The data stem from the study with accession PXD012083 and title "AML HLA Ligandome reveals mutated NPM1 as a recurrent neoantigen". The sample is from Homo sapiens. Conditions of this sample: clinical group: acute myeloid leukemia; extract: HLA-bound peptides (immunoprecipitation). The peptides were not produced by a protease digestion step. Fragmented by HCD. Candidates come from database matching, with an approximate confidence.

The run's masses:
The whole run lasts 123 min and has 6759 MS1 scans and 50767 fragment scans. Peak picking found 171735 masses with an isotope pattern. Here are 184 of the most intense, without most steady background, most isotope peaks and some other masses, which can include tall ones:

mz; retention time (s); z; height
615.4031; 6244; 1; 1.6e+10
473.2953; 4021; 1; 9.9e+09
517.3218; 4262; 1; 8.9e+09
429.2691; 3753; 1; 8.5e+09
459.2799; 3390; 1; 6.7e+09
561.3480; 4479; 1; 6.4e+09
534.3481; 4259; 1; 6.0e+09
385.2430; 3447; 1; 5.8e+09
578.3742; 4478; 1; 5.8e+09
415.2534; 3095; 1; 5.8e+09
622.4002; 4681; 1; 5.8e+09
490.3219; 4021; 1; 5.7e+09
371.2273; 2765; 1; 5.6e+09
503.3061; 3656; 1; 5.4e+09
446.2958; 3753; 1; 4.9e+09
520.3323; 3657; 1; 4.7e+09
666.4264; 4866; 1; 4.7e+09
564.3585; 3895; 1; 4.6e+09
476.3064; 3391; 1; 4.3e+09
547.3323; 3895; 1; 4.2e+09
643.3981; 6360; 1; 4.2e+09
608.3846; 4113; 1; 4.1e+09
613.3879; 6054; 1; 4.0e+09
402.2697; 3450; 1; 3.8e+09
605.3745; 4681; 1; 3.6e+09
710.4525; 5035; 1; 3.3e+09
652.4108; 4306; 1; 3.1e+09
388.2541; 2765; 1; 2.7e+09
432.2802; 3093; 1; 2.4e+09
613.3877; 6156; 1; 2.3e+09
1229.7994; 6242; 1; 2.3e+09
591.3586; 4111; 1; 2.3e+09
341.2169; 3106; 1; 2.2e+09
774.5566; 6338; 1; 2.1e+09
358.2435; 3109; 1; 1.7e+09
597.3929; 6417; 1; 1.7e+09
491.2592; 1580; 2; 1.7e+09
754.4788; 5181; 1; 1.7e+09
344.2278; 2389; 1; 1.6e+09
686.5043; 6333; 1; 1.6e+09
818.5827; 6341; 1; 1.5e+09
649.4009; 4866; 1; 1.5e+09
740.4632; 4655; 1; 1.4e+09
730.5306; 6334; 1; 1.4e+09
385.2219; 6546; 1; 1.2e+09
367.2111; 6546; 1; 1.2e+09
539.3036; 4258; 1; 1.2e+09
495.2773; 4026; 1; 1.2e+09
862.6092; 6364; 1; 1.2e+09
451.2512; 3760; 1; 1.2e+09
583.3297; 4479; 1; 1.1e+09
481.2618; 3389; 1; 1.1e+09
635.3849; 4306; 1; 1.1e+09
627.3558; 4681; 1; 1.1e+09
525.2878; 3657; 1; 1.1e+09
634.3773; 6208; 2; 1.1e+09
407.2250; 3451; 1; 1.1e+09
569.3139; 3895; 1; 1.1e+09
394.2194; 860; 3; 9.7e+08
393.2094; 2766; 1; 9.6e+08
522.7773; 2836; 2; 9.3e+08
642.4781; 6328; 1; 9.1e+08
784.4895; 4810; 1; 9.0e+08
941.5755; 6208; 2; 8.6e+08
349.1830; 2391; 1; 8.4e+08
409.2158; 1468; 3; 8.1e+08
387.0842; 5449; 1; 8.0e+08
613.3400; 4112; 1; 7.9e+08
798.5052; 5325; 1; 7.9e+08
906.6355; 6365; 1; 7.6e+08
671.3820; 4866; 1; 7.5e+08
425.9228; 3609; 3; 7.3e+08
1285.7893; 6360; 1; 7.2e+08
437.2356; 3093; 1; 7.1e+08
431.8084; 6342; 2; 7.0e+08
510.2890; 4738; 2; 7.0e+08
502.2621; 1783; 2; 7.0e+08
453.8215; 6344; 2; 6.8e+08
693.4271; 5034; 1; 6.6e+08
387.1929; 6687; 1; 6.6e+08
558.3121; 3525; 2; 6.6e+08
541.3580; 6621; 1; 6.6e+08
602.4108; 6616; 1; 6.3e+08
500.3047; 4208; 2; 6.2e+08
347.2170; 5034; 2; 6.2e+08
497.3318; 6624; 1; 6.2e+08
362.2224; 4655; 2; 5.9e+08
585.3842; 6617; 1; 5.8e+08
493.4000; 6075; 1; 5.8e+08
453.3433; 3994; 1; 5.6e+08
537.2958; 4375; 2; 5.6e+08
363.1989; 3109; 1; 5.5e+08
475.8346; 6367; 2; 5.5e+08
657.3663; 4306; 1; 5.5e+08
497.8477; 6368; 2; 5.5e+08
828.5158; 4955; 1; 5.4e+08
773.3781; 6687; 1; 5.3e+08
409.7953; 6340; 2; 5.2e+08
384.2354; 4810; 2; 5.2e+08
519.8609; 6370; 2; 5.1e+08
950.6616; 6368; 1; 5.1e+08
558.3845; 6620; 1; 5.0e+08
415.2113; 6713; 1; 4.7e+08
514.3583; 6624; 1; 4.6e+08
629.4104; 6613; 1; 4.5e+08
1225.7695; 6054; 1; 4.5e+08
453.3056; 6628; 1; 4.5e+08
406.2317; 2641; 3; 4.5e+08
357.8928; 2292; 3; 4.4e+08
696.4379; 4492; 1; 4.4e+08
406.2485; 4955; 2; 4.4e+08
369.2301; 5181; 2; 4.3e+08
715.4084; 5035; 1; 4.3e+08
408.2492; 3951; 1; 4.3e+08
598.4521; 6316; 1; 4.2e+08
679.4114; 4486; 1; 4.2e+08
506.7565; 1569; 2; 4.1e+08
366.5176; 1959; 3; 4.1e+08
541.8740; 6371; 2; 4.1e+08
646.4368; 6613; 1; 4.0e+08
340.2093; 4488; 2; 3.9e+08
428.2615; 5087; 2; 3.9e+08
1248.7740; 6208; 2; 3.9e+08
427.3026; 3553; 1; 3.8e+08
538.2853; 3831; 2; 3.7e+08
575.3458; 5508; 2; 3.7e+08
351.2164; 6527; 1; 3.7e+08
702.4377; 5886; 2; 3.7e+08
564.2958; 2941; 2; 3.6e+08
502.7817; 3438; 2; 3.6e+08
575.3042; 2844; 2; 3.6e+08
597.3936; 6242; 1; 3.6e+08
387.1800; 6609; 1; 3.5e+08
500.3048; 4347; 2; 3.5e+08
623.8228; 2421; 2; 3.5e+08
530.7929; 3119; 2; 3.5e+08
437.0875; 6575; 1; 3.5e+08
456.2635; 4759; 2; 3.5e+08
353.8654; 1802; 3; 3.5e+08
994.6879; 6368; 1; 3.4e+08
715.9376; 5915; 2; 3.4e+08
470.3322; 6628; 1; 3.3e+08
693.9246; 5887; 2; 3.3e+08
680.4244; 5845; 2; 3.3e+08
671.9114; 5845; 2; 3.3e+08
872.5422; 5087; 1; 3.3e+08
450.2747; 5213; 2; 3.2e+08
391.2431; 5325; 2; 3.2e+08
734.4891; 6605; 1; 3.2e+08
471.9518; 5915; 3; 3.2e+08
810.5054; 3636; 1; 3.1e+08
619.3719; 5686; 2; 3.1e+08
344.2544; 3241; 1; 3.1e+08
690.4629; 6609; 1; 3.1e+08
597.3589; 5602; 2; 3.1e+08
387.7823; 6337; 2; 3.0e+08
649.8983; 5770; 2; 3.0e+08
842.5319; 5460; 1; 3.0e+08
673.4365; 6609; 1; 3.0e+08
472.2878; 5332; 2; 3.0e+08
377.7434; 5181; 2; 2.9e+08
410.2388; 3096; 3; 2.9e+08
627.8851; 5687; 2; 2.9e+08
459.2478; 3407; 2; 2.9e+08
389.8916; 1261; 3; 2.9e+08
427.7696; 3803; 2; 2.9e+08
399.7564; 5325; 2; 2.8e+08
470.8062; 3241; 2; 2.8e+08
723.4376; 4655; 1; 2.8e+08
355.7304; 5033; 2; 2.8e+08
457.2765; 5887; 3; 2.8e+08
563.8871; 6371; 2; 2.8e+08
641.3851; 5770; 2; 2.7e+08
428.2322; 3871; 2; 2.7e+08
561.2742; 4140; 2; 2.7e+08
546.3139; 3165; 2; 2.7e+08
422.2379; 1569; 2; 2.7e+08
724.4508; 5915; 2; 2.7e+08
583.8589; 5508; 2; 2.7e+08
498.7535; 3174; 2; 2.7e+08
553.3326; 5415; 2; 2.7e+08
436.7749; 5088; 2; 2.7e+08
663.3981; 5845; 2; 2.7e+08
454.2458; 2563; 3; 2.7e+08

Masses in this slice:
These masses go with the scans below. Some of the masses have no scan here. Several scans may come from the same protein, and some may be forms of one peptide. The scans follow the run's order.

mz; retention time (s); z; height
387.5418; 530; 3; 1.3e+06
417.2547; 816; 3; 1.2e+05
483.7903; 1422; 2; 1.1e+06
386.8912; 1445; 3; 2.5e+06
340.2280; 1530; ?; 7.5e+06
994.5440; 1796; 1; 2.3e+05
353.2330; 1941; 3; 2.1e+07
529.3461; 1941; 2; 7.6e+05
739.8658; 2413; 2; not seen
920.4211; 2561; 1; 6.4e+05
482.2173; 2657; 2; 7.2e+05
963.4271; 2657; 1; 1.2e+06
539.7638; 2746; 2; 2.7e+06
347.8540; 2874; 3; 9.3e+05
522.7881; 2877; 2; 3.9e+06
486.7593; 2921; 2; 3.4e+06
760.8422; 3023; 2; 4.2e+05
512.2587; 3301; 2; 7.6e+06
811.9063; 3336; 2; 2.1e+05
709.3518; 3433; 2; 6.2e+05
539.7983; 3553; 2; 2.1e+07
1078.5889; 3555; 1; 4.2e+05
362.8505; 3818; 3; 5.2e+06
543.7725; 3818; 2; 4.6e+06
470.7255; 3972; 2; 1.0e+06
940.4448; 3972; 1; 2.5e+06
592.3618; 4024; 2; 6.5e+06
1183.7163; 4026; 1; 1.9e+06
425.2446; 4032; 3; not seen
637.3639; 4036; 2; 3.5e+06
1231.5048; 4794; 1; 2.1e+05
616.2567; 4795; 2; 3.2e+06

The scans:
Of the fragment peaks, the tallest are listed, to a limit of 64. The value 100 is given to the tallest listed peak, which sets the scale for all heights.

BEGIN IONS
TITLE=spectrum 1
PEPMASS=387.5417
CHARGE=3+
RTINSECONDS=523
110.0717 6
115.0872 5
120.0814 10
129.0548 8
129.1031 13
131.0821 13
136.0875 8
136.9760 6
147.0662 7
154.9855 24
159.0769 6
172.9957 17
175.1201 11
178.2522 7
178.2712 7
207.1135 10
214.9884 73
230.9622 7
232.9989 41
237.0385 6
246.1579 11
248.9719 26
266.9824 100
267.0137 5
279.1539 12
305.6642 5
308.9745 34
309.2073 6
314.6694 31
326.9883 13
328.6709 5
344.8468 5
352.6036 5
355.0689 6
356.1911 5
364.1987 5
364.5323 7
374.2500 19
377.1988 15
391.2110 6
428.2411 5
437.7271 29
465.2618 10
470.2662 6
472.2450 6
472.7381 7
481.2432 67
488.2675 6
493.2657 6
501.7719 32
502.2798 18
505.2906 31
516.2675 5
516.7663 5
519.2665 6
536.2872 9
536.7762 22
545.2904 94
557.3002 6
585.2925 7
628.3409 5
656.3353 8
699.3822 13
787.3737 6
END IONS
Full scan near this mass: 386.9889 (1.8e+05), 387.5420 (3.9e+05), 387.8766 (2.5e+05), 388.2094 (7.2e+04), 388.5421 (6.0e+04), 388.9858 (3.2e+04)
Identified fragments: imm. H 110.0717, imm. F 120.0814, y_1-H2O 129.1031, a_2 131.0821, b_2 159.0769, b_6(2+) 328.6709, y_3 374.2500, int(SFR) 391.2110, y_7(2+) 428.2411, y_4-NH3 488.2675, y_8-NH3(2+) 493.2657, y_8(2+) 501.7719, y_4 505.2906, b_5 519.2665, y_9-H2O(2+) 536.2872, y_9-NH3(2+) 536.7762, y_9(2+) 545.2904, b_6 656.3353, y_6 699.3822, b_7 787.3737
Likeliest peptide: ASFRGHMARK
Confidence in the match: 0.99
Next best: nothing close
From: Neurogranin (NRGN, Q92686)

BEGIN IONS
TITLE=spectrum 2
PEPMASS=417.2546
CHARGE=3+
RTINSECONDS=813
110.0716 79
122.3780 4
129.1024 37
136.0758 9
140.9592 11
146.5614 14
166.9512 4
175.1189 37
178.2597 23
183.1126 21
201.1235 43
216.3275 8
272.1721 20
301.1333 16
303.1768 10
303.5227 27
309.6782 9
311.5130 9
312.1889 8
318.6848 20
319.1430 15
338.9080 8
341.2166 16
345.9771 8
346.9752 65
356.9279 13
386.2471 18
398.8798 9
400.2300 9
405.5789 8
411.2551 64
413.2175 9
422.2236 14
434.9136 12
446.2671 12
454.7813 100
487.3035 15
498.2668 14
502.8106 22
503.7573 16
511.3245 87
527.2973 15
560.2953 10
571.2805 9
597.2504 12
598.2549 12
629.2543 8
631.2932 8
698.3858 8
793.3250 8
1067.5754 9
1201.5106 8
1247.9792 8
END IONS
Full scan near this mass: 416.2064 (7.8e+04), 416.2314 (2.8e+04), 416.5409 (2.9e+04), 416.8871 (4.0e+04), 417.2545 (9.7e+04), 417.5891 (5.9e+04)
Identified fragments: imm. H 110.0716, y_1 175.1189, a_2 201.1235, y_2 303.1768, y_7(3+) 303.5227, y_8(3+) 341.2166, y_6(2+) 386.2471, parent-H2O(3+) 411.2551, y_7-NH3(2+) 446.2671, y_7(2+) 454.7813, y_4 487.3035, y_8-NH3(2+) 502.8106, y_8(2+) 511.3245
Likeliest peptide: EVIHRKALQR
Confidence in the match: 0.99
Next best: nothing close
From: Paired amphipathic helix protein Sin3a (SIN3A, Q96ST3)

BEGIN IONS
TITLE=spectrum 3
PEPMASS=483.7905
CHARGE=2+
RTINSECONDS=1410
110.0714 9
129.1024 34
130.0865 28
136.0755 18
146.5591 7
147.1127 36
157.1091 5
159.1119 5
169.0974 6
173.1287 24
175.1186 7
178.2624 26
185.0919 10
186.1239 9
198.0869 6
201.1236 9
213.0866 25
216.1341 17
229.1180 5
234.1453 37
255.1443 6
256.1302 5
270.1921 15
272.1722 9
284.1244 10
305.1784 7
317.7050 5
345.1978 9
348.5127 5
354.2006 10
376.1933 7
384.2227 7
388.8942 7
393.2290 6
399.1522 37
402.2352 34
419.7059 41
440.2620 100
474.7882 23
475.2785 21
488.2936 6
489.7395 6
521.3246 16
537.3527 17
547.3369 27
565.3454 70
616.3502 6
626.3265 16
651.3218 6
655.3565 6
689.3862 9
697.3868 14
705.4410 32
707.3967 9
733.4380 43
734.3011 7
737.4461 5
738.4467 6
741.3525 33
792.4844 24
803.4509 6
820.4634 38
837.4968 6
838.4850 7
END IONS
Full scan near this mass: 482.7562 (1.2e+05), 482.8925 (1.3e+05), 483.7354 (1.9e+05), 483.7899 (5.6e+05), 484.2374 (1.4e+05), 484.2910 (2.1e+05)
Identified fragments: y_1-H2O 129.1024, y_1-NH3 130.0865, y_1 147.1127, y_2-H2O 216.1341, y_2 234.1453, int(PAS) 256.1302, b_2 270.1921, y_3 305.1784, y_4-H2O 384.2227, y_4 402.2352, parent-H2O(2+) 474.7882, parent-NH3(2+) 475.2785, a_5 537.3527, b_5-H2O 547.3369, b_5 565.3454, y_7 697.3868, a_7 705.4410, b_7 733.4380, b_8 820.4634
Likeliest peptide: RLPPTPASK
Confidence in the match: 0.99
Next best: nothing close
From: NF-kappa-B inhibitor beta (NFKBIB, Q15653)

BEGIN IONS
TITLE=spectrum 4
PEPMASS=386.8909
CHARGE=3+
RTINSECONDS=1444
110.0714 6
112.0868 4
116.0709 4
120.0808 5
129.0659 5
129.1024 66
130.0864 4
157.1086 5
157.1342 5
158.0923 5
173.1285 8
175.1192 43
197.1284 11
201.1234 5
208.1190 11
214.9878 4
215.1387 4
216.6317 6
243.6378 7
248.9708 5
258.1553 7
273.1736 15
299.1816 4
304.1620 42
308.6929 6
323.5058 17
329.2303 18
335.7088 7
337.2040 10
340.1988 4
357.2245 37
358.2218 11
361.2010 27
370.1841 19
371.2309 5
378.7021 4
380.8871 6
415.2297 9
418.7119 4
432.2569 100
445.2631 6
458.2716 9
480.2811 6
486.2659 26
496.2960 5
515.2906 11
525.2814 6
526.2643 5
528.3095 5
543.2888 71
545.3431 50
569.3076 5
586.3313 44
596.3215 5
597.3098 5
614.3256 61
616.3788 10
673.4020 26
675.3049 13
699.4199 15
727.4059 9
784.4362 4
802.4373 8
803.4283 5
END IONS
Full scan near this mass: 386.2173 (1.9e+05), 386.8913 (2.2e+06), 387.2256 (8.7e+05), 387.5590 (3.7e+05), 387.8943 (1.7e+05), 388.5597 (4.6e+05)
Identified fragments: imm. R-NH3 112.0868, int(GA) 129.0659, y_1-H2O 157.1086, y_1-NH3 158.0923, int(TV-CO) 173.1285, y_1 175.1192, int(TV) 201.1234, y_3-NH3(2+) 208.1190, y_3(2+) 216.6317, b_4(2+) 243.6378, b_2 258.1553, y_4(2+) 273.1736, y_2 304.1620, y_5(2+) 308.6929, a_3 329.2303, y_6(2+) 337.2040, b_3-NH3 340.1988, b_3 357.2245, int(LKE) 371.2309, parent-H2O(3+) 380.8871, y_3-NH3 415.2297, y_3 432.2569, a_4 458.2716, b_4 486.2659, a_5 515.2906, b_5-H2O 525.2814, b_5-NH3 526.2643, y_4-NH3 528.3095, b_5 543.2888, y_4 545.3431, a_6 586.3313, b_6-H2O 596.3215, b_6 614.3256, y_5 616.3788, y_6 673.4020, a_7 699.4199, b_7 727.4059, y_7-H2O 784.4362, y_7 802.4373
Likeliest peptide: RTVEGALKER
Confidence in the match: 0.99
Next best: nothing close
From: MICOS complex subunit MIC60 (IMMT, Q16891)

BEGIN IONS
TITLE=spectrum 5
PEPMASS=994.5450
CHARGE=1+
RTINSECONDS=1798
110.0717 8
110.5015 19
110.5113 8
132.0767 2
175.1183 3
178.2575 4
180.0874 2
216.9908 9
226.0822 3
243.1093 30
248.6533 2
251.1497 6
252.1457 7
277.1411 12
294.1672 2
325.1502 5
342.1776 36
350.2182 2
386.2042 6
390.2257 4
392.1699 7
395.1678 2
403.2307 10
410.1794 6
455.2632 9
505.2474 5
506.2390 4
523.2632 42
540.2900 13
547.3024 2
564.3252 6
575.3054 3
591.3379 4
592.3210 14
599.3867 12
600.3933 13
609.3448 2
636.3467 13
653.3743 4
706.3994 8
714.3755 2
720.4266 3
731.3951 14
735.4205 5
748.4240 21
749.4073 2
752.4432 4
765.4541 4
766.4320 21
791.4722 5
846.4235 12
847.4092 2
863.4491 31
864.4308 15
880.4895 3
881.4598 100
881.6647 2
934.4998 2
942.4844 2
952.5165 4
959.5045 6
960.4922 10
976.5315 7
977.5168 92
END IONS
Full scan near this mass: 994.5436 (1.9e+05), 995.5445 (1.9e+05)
Identified fragments: imm. H 110.0717, b_2 243.1093, int(IH) 251.1497, int(HR) 294.1672, b_3 342.1776, int(VIH) 350.2182, y_3 403.2307, b_4 455.2632, y_4-NH3 523.2632, y_4 540.2900, a_5 564.3252, b_5 592.3210, y_5-NH3 636.3467, y_5 653.3743, a_6 720.4266, b_6-NH3 731.3951, y_6-NH3 735.4205, b_6 748.4240, y_6 752.4432, b_7-NH3 846.4235, b_7 863.4491, parent-H2O 976.5315, parent-NH3 977.5168
Likeliest peptide: NQVIHRDI
Confidence in the match: 0.99
Next best: nothing close
From: Serine/threonine-protein kinase PAK 2 (PAK2, Q13177) (or a close relative)

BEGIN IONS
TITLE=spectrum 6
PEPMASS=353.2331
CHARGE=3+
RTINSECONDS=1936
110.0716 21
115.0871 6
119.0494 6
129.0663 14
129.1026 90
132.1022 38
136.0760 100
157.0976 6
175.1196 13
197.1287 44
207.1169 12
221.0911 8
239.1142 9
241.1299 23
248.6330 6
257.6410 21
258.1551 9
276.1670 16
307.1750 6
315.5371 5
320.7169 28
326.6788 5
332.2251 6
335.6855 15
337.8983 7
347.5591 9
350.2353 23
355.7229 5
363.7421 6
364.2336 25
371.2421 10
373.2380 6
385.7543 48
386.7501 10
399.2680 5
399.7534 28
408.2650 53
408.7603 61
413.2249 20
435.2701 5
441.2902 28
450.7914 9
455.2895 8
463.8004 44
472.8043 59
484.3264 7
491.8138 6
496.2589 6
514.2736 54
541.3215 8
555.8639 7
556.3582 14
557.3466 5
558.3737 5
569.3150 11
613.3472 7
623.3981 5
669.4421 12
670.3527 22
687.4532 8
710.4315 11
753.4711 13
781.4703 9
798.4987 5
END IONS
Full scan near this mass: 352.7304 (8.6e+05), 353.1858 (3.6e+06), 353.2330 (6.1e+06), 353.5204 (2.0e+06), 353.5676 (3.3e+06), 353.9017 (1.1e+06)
Identified fragments: y_1 132.1022, b_2-NH3 241.1299, b_2 258.1551, b_5(2+) 320.7169, parent-NH3(3+) 347.5591, b_6-NH3(2+) 355.7229, b_6(2+) 364.2336, b_3 371.2421, b_7(2+) 399.7534, b_8-NH3(2+) 455.2895, b_8(2+) 463.8004, b_4 484.3264, y_5-H2O 556.3582, y_5-NH3 557.3466, b_5-NH3 623.3981, y_6-H2O 669.4421, y_6 687.4532, b_6-NH3 710.4315, b_7-NH3 781.4703, b_7 798.4987
Likeliest peptide: TRILRSAKL
Confidence in the match: 0.99
Next best: nothing close
From: Retinoblastoma-like protein 1 (RBL1, P28749)

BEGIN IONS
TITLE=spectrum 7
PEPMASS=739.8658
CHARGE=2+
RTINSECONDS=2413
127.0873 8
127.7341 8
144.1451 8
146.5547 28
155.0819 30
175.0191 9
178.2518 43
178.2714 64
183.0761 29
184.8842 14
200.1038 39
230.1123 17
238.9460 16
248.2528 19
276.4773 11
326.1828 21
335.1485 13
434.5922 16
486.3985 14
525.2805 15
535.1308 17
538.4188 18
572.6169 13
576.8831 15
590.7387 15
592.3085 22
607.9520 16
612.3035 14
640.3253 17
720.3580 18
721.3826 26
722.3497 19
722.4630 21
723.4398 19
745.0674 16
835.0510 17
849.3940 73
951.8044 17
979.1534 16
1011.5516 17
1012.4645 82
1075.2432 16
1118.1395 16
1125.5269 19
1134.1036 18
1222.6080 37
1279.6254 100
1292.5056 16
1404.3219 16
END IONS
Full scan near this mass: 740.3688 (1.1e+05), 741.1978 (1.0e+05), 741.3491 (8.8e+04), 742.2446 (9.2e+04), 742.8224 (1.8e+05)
Identified fragments: b_2-NH3 183.0761, b_2 200.1038, y_2-H2O 230.1123, y_5 592.3085, b_6-H2O 612.3035, y_11(2+) 640.3253, y_6 720.3580, y_7 849.3940, y_8 1012.4645, y_10 1222.6080, y_11 1279.6254
Likeliest peptide: AQGPLYEQRSTQT
Confidence in the match: 0.99
Next best: nothing close
From: Ubiquitin-associated protein 2-like (UBAP2L, Q14157)

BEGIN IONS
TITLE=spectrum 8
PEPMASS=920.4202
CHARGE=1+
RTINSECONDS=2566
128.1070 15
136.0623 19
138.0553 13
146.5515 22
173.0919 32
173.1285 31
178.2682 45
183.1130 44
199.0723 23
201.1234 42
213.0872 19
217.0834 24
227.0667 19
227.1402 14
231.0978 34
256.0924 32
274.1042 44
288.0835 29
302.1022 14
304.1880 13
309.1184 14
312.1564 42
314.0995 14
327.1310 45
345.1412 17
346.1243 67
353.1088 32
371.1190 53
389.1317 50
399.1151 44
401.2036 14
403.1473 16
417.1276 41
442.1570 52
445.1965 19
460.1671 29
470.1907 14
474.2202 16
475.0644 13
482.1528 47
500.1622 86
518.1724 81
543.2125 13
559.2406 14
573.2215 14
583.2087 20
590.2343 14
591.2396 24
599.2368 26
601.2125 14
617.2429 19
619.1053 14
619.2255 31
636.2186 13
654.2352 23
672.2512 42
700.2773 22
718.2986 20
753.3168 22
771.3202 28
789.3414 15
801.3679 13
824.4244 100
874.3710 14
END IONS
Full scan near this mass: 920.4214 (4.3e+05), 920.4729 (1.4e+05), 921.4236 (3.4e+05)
Identified fragments: a_2 173.1285, b_2 201.1234, y_3 304.1880, y_4-H2O 401.2036, b_4 445.1965, b_6-H2O 599.2368, b_6 617.2429, b_7-H2O 700.2773, b_7 718.2986, b_8-H2O 771.3202, b_8 789.3414
Likeliest peptide: VTEDGDTAL
Confidence in the match: 0.90
Next best: nothing close
From: NF-kappa-B inhibitor beta (NFKBIB, Q15653)

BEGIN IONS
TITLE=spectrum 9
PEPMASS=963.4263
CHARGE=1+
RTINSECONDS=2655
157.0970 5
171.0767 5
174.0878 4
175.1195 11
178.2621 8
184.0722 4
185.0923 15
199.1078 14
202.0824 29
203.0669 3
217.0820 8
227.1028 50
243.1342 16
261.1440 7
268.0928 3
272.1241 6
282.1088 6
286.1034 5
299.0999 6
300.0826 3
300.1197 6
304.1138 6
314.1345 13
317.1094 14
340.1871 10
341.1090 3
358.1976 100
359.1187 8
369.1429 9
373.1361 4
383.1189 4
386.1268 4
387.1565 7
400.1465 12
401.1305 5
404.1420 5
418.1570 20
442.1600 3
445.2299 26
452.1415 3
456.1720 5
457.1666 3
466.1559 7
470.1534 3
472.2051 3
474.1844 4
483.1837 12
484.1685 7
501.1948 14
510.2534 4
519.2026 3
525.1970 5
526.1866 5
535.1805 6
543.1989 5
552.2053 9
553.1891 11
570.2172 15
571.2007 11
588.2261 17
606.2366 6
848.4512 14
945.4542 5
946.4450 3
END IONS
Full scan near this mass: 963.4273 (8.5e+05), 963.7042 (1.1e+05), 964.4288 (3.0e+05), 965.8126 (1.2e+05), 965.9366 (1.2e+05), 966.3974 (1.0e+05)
Identified fragments: a_2 174.0878, b_2 202.0824, y_2-H2O 243.1342, y_2 261.1440, int(SDT-H2O) 286.1034, int(SDT) 304.1138, int(SPE) 314.1345, b_3 317.1094, y_3-H2O 340.1871, y_3 358.1976, b_4-H2O 400.1465, b_4-NH3 401.1305, b_4 418.1570, y_4 445.2299, b_5-H2O 501.1948, b_5 519.2026, b_6-H2O 588.2261, b_6 606.2366
Likeliest peptide: NSDTTSPEL
Confidence in the match: 0.98
Next best: nothing close
From: Paired amphipathic helix protein Sin3a (SIN3A, Q96ST3)

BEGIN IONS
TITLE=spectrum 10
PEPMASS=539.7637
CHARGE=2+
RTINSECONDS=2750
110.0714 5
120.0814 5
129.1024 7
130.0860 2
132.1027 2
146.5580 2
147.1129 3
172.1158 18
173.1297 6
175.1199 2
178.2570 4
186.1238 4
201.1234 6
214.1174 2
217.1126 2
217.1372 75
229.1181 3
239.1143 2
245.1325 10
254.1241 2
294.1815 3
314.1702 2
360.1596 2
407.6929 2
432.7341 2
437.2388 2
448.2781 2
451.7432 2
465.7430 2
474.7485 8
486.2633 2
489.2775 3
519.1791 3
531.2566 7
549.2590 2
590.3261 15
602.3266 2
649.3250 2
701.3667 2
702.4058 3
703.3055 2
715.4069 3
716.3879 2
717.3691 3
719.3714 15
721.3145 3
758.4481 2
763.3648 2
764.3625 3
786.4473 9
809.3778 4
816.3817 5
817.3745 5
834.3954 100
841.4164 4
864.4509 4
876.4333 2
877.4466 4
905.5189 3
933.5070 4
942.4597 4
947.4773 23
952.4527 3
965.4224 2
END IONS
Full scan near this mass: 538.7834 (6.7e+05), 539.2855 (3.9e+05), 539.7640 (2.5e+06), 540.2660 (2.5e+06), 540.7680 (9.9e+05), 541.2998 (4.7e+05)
Identified fragments: y_1 132.1027, y_2-H2O 201.1234, a_2 217.1372, int(ID) 229.1181, b_2 245.1325, b_3 360.1596, y_4 489.2775, parent-NH3(2+) 531.2566, y_5 590.3261, y_6-H2O 701.3667, y_6 719.3714, y_7-H2O 816.3817, y_7-NH3 817.3745, y_7 834.3954, y_8 947.4773
Likeliest peptide: MIDETRNSL
Confidence in the match: 0.99
Next best: nothing close
From: MICOS complex subunit MIC60 (IMMT, Q16891)

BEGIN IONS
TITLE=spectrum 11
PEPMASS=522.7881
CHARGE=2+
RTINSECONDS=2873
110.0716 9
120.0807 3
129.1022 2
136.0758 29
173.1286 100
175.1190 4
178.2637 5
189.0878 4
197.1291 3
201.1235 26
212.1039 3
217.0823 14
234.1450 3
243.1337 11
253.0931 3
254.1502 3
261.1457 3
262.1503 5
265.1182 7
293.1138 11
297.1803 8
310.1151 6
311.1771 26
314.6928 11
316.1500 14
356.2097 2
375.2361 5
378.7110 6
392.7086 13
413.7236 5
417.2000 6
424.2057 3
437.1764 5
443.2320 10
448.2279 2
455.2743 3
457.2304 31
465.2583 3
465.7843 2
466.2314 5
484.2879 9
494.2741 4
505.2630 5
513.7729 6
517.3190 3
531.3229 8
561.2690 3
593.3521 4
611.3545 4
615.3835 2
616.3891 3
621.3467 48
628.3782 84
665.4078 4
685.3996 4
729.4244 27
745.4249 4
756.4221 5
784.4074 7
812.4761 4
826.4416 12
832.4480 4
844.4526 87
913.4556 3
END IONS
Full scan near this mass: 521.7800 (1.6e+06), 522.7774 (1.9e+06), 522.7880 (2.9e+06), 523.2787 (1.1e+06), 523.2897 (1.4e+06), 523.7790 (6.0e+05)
Identified fragments: a_2 173.1286, y_1 175.1190, int(DT-CO) 189.0878, b_2 201.1235, int(DT) 217.0823, int(PGV) 254.1502, y_2 262.1503, y_6(2+) 314.6928, b_3 316.1500, y_7-H2O(2+) 356.2097, y_3 375.2361, y_8-H2O(2+) 413.7236, b_4 417.2000, y_5 531.3229, y_6-NH3 611.3545, y_6 628.3782, y_7 729.4244, y_8-H2O 826.4416, y_8 844.4526
Likeliest peptide: SIDTPGVISR
Confidence in the match: 0.99
Next best: nothing close
From: Paired amphipathic helix protein Sin3a (SIN3A, Q96ST3)

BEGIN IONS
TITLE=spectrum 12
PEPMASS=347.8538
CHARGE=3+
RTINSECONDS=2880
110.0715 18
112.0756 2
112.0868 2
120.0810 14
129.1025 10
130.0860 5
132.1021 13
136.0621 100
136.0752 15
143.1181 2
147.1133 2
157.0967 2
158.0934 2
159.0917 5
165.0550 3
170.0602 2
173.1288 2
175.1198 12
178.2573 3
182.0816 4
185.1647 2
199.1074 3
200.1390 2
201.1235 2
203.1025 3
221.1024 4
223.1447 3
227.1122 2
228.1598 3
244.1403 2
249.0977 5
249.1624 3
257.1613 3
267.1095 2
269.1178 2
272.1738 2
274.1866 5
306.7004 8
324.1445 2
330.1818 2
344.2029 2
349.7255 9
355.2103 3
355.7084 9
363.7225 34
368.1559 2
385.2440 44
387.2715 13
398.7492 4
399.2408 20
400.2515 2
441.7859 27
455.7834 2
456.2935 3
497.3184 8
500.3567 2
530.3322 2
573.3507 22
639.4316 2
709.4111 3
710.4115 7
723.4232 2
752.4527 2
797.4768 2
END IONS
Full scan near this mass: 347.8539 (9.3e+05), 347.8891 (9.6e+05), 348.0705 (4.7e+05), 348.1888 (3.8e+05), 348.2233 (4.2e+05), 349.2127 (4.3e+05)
Identified fragments: imm. H 110.0715, imm. R-NH3 112.0868, y_1-NH3 158.0934, imm. W 159.0917, y_1 175.1198, b_2 203.1025, y_2-NH3 257.1613, y_2 274.1866, y_5(2+) 355.7084, y_3 387.2715, y_4 573.3507, y_5 710.4115
Likeliest peptide: TTEHWLVR
Confidence in the match: 0.99
Next best: nothing close
From: Dolichyl-diphosphooligosaccharide--protein glycosyltransferase subunit STT3A (STT3A, P46977)

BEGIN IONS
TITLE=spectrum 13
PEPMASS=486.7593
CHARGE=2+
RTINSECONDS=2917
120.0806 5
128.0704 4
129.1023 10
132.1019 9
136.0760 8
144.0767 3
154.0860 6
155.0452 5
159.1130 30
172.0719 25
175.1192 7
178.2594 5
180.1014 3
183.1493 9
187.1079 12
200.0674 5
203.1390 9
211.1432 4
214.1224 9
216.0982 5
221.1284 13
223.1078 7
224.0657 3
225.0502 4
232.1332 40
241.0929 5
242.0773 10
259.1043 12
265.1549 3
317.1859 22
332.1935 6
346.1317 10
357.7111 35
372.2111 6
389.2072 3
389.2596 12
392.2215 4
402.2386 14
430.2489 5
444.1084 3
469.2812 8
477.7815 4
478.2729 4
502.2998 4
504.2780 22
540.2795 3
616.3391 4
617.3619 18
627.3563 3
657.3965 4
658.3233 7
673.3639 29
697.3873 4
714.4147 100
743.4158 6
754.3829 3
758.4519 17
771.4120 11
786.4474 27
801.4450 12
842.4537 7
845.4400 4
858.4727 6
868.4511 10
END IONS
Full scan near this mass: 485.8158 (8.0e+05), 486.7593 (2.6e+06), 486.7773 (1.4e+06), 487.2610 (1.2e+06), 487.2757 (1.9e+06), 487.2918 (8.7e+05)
Identified fragments: a_2 144.0767, b_2-NH3 155.0452, b_2 172.0719, y_1 175.1192, b_3-H2O 241.0929, b_3-NH3 242.0773, b_3 259.1043, y_6(2+) 357.7111, y_7-H2O(2+) 392.2215, y_4 504.2780, y_5 617.3619, y_6-NH3 697.3873, y_6 714.4147, y_7 801.4450, y_8 858.4727
Likeliest peptide: NGSPIDTLR
Confidence in the match: 0.99
Next best: nothing close
From: Protein Wiz (WIZ, O95785)

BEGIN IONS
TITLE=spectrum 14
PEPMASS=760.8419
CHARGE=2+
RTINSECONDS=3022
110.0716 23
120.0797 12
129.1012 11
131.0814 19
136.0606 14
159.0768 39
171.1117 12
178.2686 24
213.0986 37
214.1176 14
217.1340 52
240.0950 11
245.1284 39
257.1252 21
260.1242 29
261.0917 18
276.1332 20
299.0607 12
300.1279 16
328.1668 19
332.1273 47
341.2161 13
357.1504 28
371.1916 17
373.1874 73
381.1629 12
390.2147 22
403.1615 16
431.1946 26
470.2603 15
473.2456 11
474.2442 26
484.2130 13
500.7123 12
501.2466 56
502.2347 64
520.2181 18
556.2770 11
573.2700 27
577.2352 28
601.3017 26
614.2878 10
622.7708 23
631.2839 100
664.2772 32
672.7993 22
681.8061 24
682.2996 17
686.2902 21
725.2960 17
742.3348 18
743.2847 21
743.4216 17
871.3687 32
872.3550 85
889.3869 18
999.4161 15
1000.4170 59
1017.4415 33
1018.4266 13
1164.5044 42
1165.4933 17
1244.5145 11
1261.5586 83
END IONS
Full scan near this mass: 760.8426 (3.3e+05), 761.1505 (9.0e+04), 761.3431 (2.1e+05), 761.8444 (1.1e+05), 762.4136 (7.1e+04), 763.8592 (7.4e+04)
Identified fragments: imm. H 110.0716, imm. F 120.0797, a_2 131.0814, b_2 159.0768, y_2 213.0986, int(PF-CO) 217.1340, int(PF) 245.1284, int(QQ) 257.1252, b_3 260.1242, int(FQ) 276.1332, y_3 300.1279, y_4 357.1504, int(PFQ) 373.1874, y_8(2+) 381.1629, y_10-NH3(2+) 500.7123, int(PFQQ) 501.2466, y_5 520.2181, y_6 577.2352, b_6-H2O 614.2878, y_12-NH3(2+) 622.7708, y_12(2+) 631.2839, y_7 664.2772, y_13-H2O(2+) 672.7993, y_13(2+) 681.8061, y_9-H2O 871.3687, y_9-NH3 872.3550, y_9 889.3869, y_10-H2O 999.4161, y_10-NH3 1000.4170, y_10 1017.4415, y_11 1164.5044, y_12-NH3 1244.5145, y_12 1261.5586
Likeliest peptide: SATPFQQPSGYGSHG
Confidence in the match: 0.99
Next best: nothing close
From: Ubiquitin-associated protein 2-like (UBAP2L, Q14157)

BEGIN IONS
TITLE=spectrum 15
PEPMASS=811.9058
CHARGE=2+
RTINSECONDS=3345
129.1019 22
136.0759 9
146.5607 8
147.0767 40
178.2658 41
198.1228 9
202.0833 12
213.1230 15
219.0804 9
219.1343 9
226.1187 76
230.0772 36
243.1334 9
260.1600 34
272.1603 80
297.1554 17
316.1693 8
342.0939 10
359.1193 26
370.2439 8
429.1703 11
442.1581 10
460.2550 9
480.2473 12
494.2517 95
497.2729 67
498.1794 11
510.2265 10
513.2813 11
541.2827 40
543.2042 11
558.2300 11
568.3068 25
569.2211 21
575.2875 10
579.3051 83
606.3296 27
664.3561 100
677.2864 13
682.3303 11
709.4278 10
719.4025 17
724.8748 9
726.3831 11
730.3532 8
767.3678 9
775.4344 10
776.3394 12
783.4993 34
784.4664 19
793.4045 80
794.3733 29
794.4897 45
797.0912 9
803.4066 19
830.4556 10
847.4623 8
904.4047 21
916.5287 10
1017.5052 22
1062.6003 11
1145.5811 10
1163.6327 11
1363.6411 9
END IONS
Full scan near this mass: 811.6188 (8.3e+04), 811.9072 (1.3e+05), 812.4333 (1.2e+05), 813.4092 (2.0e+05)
Identified fragments: y_1 147.0767, a_2 202.0833, b_2 230.0772, y_2-NH3 243.1334, y_2 260.1600, b_3-NH3 342.0939, b_3 359.1193, int(KQI) 370.2439, b_4-H2O 442.1581, int(IKSM) 460.2550, b_5-H2O 543.2042, y_5 606.3296, b_12(2+) 682.3303, y_6 719.4025, b_13-NH3(2+) 730.3532, b_7 776.3394, parent-NH3(2+) 803.4066, y_7-NH3 830.4556, y_7 847.4623, b_8 904.4047, y_9 1062.6003, b_10 1145.5811, y_10 1163.6327, b_12 1363.6411
Likeliest peptide: NDETTSKQIKSMLQ
Confidence in the match: 0.99
Next best: nothing close
From: CYFIP-related Rac1 interactor B (CYRIB, Q9NUQ9)

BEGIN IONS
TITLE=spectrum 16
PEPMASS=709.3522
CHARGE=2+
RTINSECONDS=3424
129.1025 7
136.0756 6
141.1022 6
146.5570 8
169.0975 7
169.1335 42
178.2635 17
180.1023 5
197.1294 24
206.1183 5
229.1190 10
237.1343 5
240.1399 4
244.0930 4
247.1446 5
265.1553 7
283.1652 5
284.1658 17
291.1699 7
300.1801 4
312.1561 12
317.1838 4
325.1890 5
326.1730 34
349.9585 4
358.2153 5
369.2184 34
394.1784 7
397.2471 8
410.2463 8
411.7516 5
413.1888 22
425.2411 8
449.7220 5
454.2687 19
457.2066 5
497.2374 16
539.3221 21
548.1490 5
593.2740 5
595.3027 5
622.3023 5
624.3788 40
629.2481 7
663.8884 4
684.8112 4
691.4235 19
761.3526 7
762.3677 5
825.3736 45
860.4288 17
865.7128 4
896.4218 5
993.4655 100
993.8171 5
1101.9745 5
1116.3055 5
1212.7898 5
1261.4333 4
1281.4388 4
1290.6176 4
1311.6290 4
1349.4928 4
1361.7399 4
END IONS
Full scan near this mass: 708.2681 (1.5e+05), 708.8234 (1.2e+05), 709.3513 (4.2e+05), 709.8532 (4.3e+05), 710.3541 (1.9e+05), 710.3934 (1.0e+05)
Identified fragments: b_2 229.1190, int(DPV) 312.1561, int(APVG) 325.1890, b_3 326.1730, a_4 397.2471, y_8(2+) 413.1888, b_4 425.2411, y_4 457.2066, y_10(2+) 497.2374, int(PVGDSH) 593.2740, y_12(2+) 595.3027, y_6 629.2481, y_8 825.3736, y_9 896.4218, y_10 993.4655
Likeliest peptide: IDPVPAPVGDSHVD
Confidence in the match: 0.98
Next best: nothing close
From: Serine/threonine-protein kinase PAK 2 (PAK2, Q13177)

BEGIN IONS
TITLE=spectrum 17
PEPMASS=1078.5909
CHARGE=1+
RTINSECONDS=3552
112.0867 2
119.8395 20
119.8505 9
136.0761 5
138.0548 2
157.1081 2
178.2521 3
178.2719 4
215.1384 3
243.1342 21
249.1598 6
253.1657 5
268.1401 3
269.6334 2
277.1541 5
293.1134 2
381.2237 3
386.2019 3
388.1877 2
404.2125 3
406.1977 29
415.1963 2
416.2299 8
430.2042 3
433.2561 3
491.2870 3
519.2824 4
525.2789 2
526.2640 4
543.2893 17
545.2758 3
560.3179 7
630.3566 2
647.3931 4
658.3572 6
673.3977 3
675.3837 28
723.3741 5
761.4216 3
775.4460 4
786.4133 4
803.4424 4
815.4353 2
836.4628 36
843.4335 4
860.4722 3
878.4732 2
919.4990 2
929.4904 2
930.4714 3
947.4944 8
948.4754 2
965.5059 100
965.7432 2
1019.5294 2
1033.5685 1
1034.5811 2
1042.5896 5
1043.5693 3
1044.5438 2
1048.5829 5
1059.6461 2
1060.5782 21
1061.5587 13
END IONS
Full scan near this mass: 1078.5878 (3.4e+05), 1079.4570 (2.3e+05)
Identified fragments: imm. R-NH3 112.0867, imm. Y 136.0761, a_2 215.1384, b_2 243.1342, int(YI-CO) 249.1598, int(YI) 277.1541, int(EY) 293.1134, y_4-H2O 386.2019, y_4 404.2125, b_3 406.1977, int(YIR) 433.2561, a_4 491.2870, b_4 519.2824, y_5-NH3 543.2893, y_5 560.3179, b_5-NH3 658.3572, y_6 673.3977, b_5 675.3837, a_6 775.4460, b_6-NH3 786.4133, b_6 803.4424, y_7 836.4628, b_7-NH3 843.4335, a_8 919.4990, b_8-H2O 929.4904, b_8-NH3 930.4714, b_8 947.4944, y_8-NH3 948.4754, y_8 965.5059, parent-H2O 1060.5782, parent-NH3 1061.5587
Likeliest peptide: IEYIRQGSL
Confidence in the match: 0.99
Next best: nothing close
From: Ankyrin repeat domain-containing protein 27 (ANKRD27, Q96NW4)

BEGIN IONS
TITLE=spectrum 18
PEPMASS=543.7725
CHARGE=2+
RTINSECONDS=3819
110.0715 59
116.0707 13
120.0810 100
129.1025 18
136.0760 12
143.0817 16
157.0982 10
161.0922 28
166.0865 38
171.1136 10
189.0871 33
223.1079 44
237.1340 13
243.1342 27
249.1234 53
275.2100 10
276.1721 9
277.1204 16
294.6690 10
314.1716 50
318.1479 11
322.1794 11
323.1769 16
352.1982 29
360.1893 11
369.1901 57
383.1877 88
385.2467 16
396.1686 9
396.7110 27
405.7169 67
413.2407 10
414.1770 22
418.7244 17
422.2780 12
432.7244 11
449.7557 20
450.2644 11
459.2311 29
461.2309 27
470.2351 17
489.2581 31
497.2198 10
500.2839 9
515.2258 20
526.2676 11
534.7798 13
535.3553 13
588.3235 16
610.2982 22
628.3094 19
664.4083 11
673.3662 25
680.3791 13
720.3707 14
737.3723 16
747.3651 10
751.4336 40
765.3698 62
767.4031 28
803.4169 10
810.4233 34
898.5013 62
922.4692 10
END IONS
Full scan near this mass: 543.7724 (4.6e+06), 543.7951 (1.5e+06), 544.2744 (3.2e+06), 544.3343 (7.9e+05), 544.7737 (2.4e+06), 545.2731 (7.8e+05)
Identified fragments: imm. H 110.0715, imm. F 120.0810, int(VG-CO) 129.1025, int(VG) 157.0982, y_1 166.0865, y_2 223.1079, int(HV) 237.1340, a_2 249.1234, b_2 277.1204, y_3 322.1794, int(HTI) 352.1982, b_6(2+) 383.1877, b_3-H2O 396.1686, y_7-H2O(2+) 396.7110, y_7(2+) 405.7169, b_3 414.1770, b_7(2+) 432.7244, y_4 459.2311, b_8(2+) 461.2309, y_8(2+) 470.2351, int(HTIH) 489.2581, b_4-H2O 497.2198, b_4 515.2258, b_5-H2O 610.2982, b_5 628.3094, y_6 673.3662, a_6 737.3723, b_6-H2O 747.3651, b_6 765.3698, y_7 810.4233
Likeliest peptide: FEHTIHVGF
Confidence in the match: 0.99
Next best: nothing close
From: Serine/threonine-protein kinase PAK 2 (PAK2, Q13177) (or a close relative)
Apparently also in the isolation window: STFSEIFKK [z=2] - b_2 189.0871, y_2 275.2100, y_3 422.2780, y_5 664.4083, y_6 751.4336, y_7 898.5013

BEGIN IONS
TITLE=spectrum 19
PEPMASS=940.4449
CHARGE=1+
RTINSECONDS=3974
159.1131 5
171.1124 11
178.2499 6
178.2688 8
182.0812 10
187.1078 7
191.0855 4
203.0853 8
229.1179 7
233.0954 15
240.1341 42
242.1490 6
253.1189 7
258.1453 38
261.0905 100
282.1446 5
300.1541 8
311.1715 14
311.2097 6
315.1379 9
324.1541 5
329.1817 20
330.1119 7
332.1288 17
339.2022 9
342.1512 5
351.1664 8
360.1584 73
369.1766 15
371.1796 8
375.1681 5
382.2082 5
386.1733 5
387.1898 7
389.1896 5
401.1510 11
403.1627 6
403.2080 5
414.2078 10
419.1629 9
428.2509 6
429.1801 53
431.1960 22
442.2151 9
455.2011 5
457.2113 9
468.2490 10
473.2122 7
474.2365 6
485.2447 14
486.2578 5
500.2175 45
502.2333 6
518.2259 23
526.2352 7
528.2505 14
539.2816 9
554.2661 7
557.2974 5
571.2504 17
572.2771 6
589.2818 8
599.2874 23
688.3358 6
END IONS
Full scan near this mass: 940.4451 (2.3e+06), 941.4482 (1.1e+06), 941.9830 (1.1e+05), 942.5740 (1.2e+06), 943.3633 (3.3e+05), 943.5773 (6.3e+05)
Identified fragments: y_1 182.0812, y_2 253.1189, b_2 258.1453, b_3 329.1817, b_4 428.2509, b_5-H2O 539.2816, b_5 557.2974, b_6 688.3358
Likeliest peptide: KEAVEMAY
Confidence in the match: 0.90
Next best: nothing close
From: Ubiquitin carboxyl-terminal hydrolase 47 (USP47, Q96K76)

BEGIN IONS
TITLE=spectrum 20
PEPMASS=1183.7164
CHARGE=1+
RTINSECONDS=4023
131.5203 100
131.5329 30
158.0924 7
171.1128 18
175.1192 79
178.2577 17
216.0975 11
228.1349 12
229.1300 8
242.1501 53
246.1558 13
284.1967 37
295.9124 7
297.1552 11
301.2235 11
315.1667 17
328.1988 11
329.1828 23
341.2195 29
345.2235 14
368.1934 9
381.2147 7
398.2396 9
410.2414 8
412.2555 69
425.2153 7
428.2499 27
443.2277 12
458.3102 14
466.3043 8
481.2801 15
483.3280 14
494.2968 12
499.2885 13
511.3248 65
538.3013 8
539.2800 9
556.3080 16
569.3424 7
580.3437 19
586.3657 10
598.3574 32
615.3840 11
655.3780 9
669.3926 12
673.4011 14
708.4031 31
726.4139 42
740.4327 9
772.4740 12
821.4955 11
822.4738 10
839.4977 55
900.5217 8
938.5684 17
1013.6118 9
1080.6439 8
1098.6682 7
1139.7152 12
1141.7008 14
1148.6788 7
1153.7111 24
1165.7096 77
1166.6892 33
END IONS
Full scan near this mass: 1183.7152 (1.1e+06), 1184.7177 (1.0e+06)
Identified fragments: b_2 171.1128, y_1 175.1192, int(SQ) 216.0975, int(QV) 228.1349, int(IQ) 242.1501, y_2 246.1558, b_3 284.1967, int(QVS-H2O) 297.1552, int(QVS) 315.1667, int(SQI) 329.1828, int(VIQ) 341.2195, y_3 345.2235, b_4 412.2555, int(IQVS) 428.2499, int(QVSQ) 443.2277, y_4 458.3102, a_5 483.3280, b_5-NH3 494.2968, b_5 511.3248, y_5-NH3 569.3424, b_6-H2O 580.3437, y_5 586.3657, b_6 598.3574, y_6 673.4011, b_7-H2O 708.4031, b_7 726.4139, y_7 772.4740, b_8-H2O 821.4955, b_8-NH3 822.4738, b_8 839.4977, y_8 900.5217, b_9 938.5684, y_9 1013.6118, parent-H2O 1165.7096, parent-NH3 1166.6892
Likeliest peptide: AVIQVSQIVAR
Confidence in the match: 0.99
Next best: nothing close
From: L-xylulose reductase (DCXR, Q7Z4W1)

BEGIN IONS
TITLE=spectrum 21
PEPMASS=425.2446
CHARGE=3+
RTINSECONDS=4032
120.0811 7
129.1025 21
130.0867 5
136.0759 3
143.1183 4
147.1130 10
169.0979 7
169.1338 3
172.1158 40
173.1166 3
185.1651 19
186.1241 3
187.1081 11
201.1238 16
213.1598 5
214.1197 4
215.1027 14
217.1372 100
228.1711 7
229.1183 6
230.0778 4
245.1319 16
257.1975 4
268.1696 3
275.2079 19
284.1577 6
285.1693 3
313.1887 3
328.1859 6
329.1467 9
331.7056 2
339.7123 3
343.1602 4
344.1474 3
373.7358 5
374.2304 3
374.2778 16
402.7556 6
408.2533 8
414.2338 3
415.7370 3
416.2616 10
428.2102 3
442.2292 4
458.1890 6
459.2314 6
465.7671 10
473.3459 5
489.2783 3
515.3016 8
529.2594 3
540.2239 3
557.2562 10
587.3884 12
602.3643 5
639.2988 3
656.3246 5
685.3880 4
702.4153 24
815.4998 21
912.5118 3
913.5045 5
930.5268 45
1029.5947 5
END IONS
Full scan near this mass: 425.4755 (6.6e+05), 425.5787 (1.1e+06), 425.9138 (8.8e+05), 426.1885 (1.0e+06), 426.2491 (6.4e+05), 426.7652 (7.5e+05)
Identified fragments: y_1-H2O 129.1025, y_1-NH3 130.0867, y_1 147.1130, int(IV-CO) 185.1651, int(NV-CO) 186.1241, int(VD-CO) 187.1081, int(DL-CO) 201.1238, int(IV) 213.1598, int(NV) 214.1197, int(VD) 215.1027, a_2 217.1372, int(VK) 228.1711, int(DL) 229.1183, int(DN) 230.0778, b_2 245.1319, y_2-H2O 257.1975, y_2 275.2079, int(NVV) 313.1887, int(IVD) 328.1859, int(DNV) 329.1467, int(LDN) 343.1602, int(DLD) 344.1474, y_3 374.2778, y_7(2+) 408.2533, int(LDNV) 442.2292, int(DLDN) 458.1890, b_4 459.2314, y_8(2+) 465.7671, y_4 473.3459, y_9(2+) 515.3016, y_5 587.3884, y_6-NH3 685.3880, y_6 702.4153, y_7 815.4998, y_8-H2O 912.5118, y_8-NH3 913.5045, y_8 930.5268, y_9 1029.5947
Likeliest peptide: MIVDLDNVVKK
Confidence in the match: 0.99
Next best: nothing close
From: MICOS complex subunit MIC60 (IMMT, Q16891)

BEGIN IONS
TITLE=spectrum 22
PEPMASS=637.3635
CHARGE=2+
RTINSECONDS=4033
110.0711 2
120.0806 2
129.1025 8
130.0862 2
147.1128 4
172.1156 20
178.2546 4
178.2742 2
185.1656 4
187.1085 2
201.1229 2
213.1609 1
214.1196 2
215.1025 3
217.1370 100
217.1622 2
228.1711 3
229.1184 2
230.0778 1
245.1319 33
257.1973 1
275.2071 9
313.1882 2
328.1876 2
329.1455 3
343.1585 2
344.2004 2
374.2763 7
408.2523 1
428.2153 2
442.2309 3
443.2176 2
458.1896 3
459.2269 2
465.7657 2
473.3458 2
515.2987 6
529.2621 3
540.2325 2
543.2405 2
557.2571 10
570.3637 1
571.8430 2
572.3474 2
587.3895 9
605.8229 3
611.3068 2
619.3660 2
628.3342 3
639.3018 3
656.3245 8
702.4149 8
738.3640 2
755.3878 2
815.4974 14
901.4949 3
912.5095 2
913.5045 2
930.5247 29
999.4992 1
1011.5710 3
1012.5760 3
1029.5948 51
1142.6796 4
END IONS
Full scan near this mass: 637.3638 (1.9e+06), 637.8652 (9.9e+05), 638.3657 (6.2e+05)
Same neutral mass as scan 21, in a different charge state and at about the same time. Shared peaks include that scan's y_5, y_6, y_7, y_7(2+), y_8, y_8(2+), y_9 and y_9(2+).
Identified fragments: y_1-H2O 129.1025, y_1-NH3 130.0862, y_1 147.1128, int(IV-CO) 185.1656, int(VD-CO) 187.1085, int(DL-CO) 201.1229, int(IV) 213.1609, int(NV) 214.1196, int(VD) 215.1025, a_2 217.1370, int(VK) 228.1711, int(DL) 229.1184, int(DN) 230.0778, b_2 245.1319, y_2-H2O 257.1973, y_2 275.2071, int(NVV) 313.1882, int(IVD) 328.1876, int(DNV) 329.1455, int(LDN) 343.1585, b_3 344.2004, y_3 374.2763, y_7(2+) 408.2523, int(DNVV) 428.2153, int(LDNV) 442.2309, int(DLDN) 458.1896, b_4 459.2269, y_8(2+) 465.7657, y_4 473.3458, y_9(2+) 515.2987, y_5-NH3 570.3637, y_10(2+) 571.8430, y_10(2+) isotope 572.3474, y_5 587.3895, y_6 702.4149, y_7 815.4974, y_8-H2O 912.5095, y_8-NH3 913.5045, y_8 930.5247, y_9-NH3 1012.5760, y_9 1029.5948, y_10 1142.6796
Likeliest peptide: MIVDLDNVVKK
Confidence in the match: 0.99
Next best: nothing close
From: MICOS complex subunit MIC60 (IMMT, Q16891)

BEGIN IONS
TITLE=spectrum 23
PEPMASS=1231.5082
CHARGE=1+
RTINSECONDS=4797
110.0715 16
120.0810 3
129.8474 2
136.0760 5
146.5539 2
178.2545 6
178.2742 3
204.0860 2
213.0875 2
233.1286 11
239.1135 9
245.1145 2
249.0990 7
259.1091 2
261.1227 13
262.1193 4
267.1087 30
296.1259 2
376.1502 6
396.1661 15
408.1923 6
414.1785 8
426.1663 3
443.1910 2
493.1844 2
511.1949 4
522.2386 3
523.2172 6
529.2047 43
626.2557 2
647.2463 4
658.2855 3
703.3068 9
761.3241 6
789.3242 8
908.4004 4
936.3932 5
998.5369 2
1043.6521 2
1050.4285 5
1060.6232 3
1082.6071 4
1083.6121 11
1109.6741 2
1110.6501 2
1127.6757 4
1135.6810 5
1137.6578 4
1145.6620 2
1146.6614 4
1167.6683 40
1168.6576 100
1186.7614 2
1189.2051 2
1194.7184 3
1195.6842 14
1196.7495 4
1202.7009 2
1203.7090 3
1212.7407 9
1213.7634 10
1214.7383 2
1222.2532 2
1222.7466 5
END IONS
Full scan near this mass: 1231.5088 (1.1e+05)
Identified fragments: imm. H 110.0715, imm. F 120.0810, imm. Y 136.0760, a_2 239.1135, b_2 267.1087, y_2 296.1259, int(DPY) 376.1502, int(PYF) 408.1923, b_3 414.1785, y_3 443.1910, b_4-H2O 511.1949, int(PYFN) 522.2386, int(FDPY) 523.2172, b_4 529.2047, b_5 626.2557, y_5 703.3068, a_6 761.3241, b_6 789.3242, a_7 908.4004, b_7 936.3932, b_8 1050.4285
Likeliest peptide: HEFDPYFNY
Confidence in the match: 0.99
Next best: nothing close
From: Dolichyl-diphosphooligosaccharide--protein glycosyltransferase subunit STT3A (STT3A, P46977)

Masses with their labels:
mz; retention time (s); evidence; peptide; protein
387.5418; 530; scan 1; ASFRGHMARK; NRGN
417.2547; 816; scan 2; EVIHRKALQR; SIN3A
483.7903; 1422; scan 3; RLPPTPASK; NFKBIB
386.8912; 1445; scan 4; RTVEGALKER; IMMT
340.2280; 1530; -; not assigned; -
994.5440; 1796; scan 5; NQVIHRDI; PAK2 (or a close relative)
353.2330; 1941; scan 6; TRILRSAKL; RBL1
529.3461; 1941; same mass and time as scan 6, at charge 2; TRILRSAKL; RBL1
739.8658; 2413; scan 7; AQGPLYEQRSTQT; UBAP2L
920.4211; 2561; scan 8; VTEDGDTAL; NFKBIB
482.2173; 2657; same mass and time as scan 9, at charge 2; NSDTTSPEL; SIN3A
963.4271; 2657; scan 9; NSDTTSPEL; SIN3A
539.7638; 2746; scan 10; MIDETRNSL; IMMT
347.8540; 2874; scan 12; TTEHWLVR; STT3A
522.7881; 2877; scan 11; SIDTPGVISR; SIN3A
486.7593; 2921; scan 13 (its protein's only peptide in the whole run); NGSPIDTLR; WIZ (rests on one peptide)
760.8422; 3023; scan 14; SATPFQQPSGYGSHG; UBAP2L
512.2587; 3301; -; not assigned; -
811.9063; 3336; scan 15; NDETTSKQIKSMLQ; CYRIB
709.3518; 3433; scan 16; IDPVPAPVGDSHVD; PAK2
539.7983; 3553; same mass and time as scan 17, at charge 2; IEYIRQGSL; ANKRD27
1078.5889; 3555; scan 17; IEYIRQGSL; ANKRD27
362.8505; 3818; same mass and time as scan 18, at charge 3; FEHTIHVGF; PAK2 (or a close relative)
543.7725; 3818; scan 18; FEHTIHVGF; PAK2 (or a close relative)
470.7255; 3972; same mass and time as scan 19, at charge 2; KEAVEMAY; USP47
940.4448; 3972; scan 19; KEAVEMAY; USP47
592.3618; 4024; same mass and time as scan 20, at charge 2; AVIQVSQIVAR; DCXR
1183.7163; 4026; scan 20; AVIQVSQIVAR; DCXR
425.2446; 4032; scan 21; MIVDLDNVVKK; IMMT
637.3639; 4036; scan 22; MIVDLDNVVKK; IMMT
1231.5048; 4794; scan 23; HEFDPYFNY; STT3A
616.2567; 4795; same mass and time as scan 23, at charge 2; HEFDPYFNY; STT3A

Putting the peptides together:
- Scans 2, 9 and 11: 3 peptides of Paired amphipathic helix protein Sin3a (SIN3A, Q96ST3). These scans cover residues 158-167, 662-671 and 1107-1115 of its 1273 residues.
- Scans 3 and 8: 2 peptides of NF-kappa-B inhibitor beta (NFKBIB, Q15653). These scans cover residues 54-62 and 339-347 of its 356 residues.
- Scans 4, 10, 21 and 22: 3 peptides of MICOS complex subunit MIC60 (IMMT, Q16891). These scans cover residues 275-284, 334-344 and 647-655 of its 758 residues.
- Scans 5, 16 and 18: 3 peptides of Serine/threonine-protein kinase PAK 2 (PAK2, Q13177). These scans cover residues 80-88, 199-212 and 362-369 of its 524 residues. 2 of the peptides could also come from a close relative.
- Scans 7 and 14: 2 peptides of Ubiquitin-associated protein 2-like (UBAP2L, Q14157). These scans cover residues 587-599 and 950-964 of its 1087 residues.
- Scans 12 and 23: 2 peptides of Dolichyl-diphosphooligosaccharide--protein glycosyltransferase subunit STT3A (STT3A, P46977). These scans cover residues 46-54 and 683-690 of its 705 residues.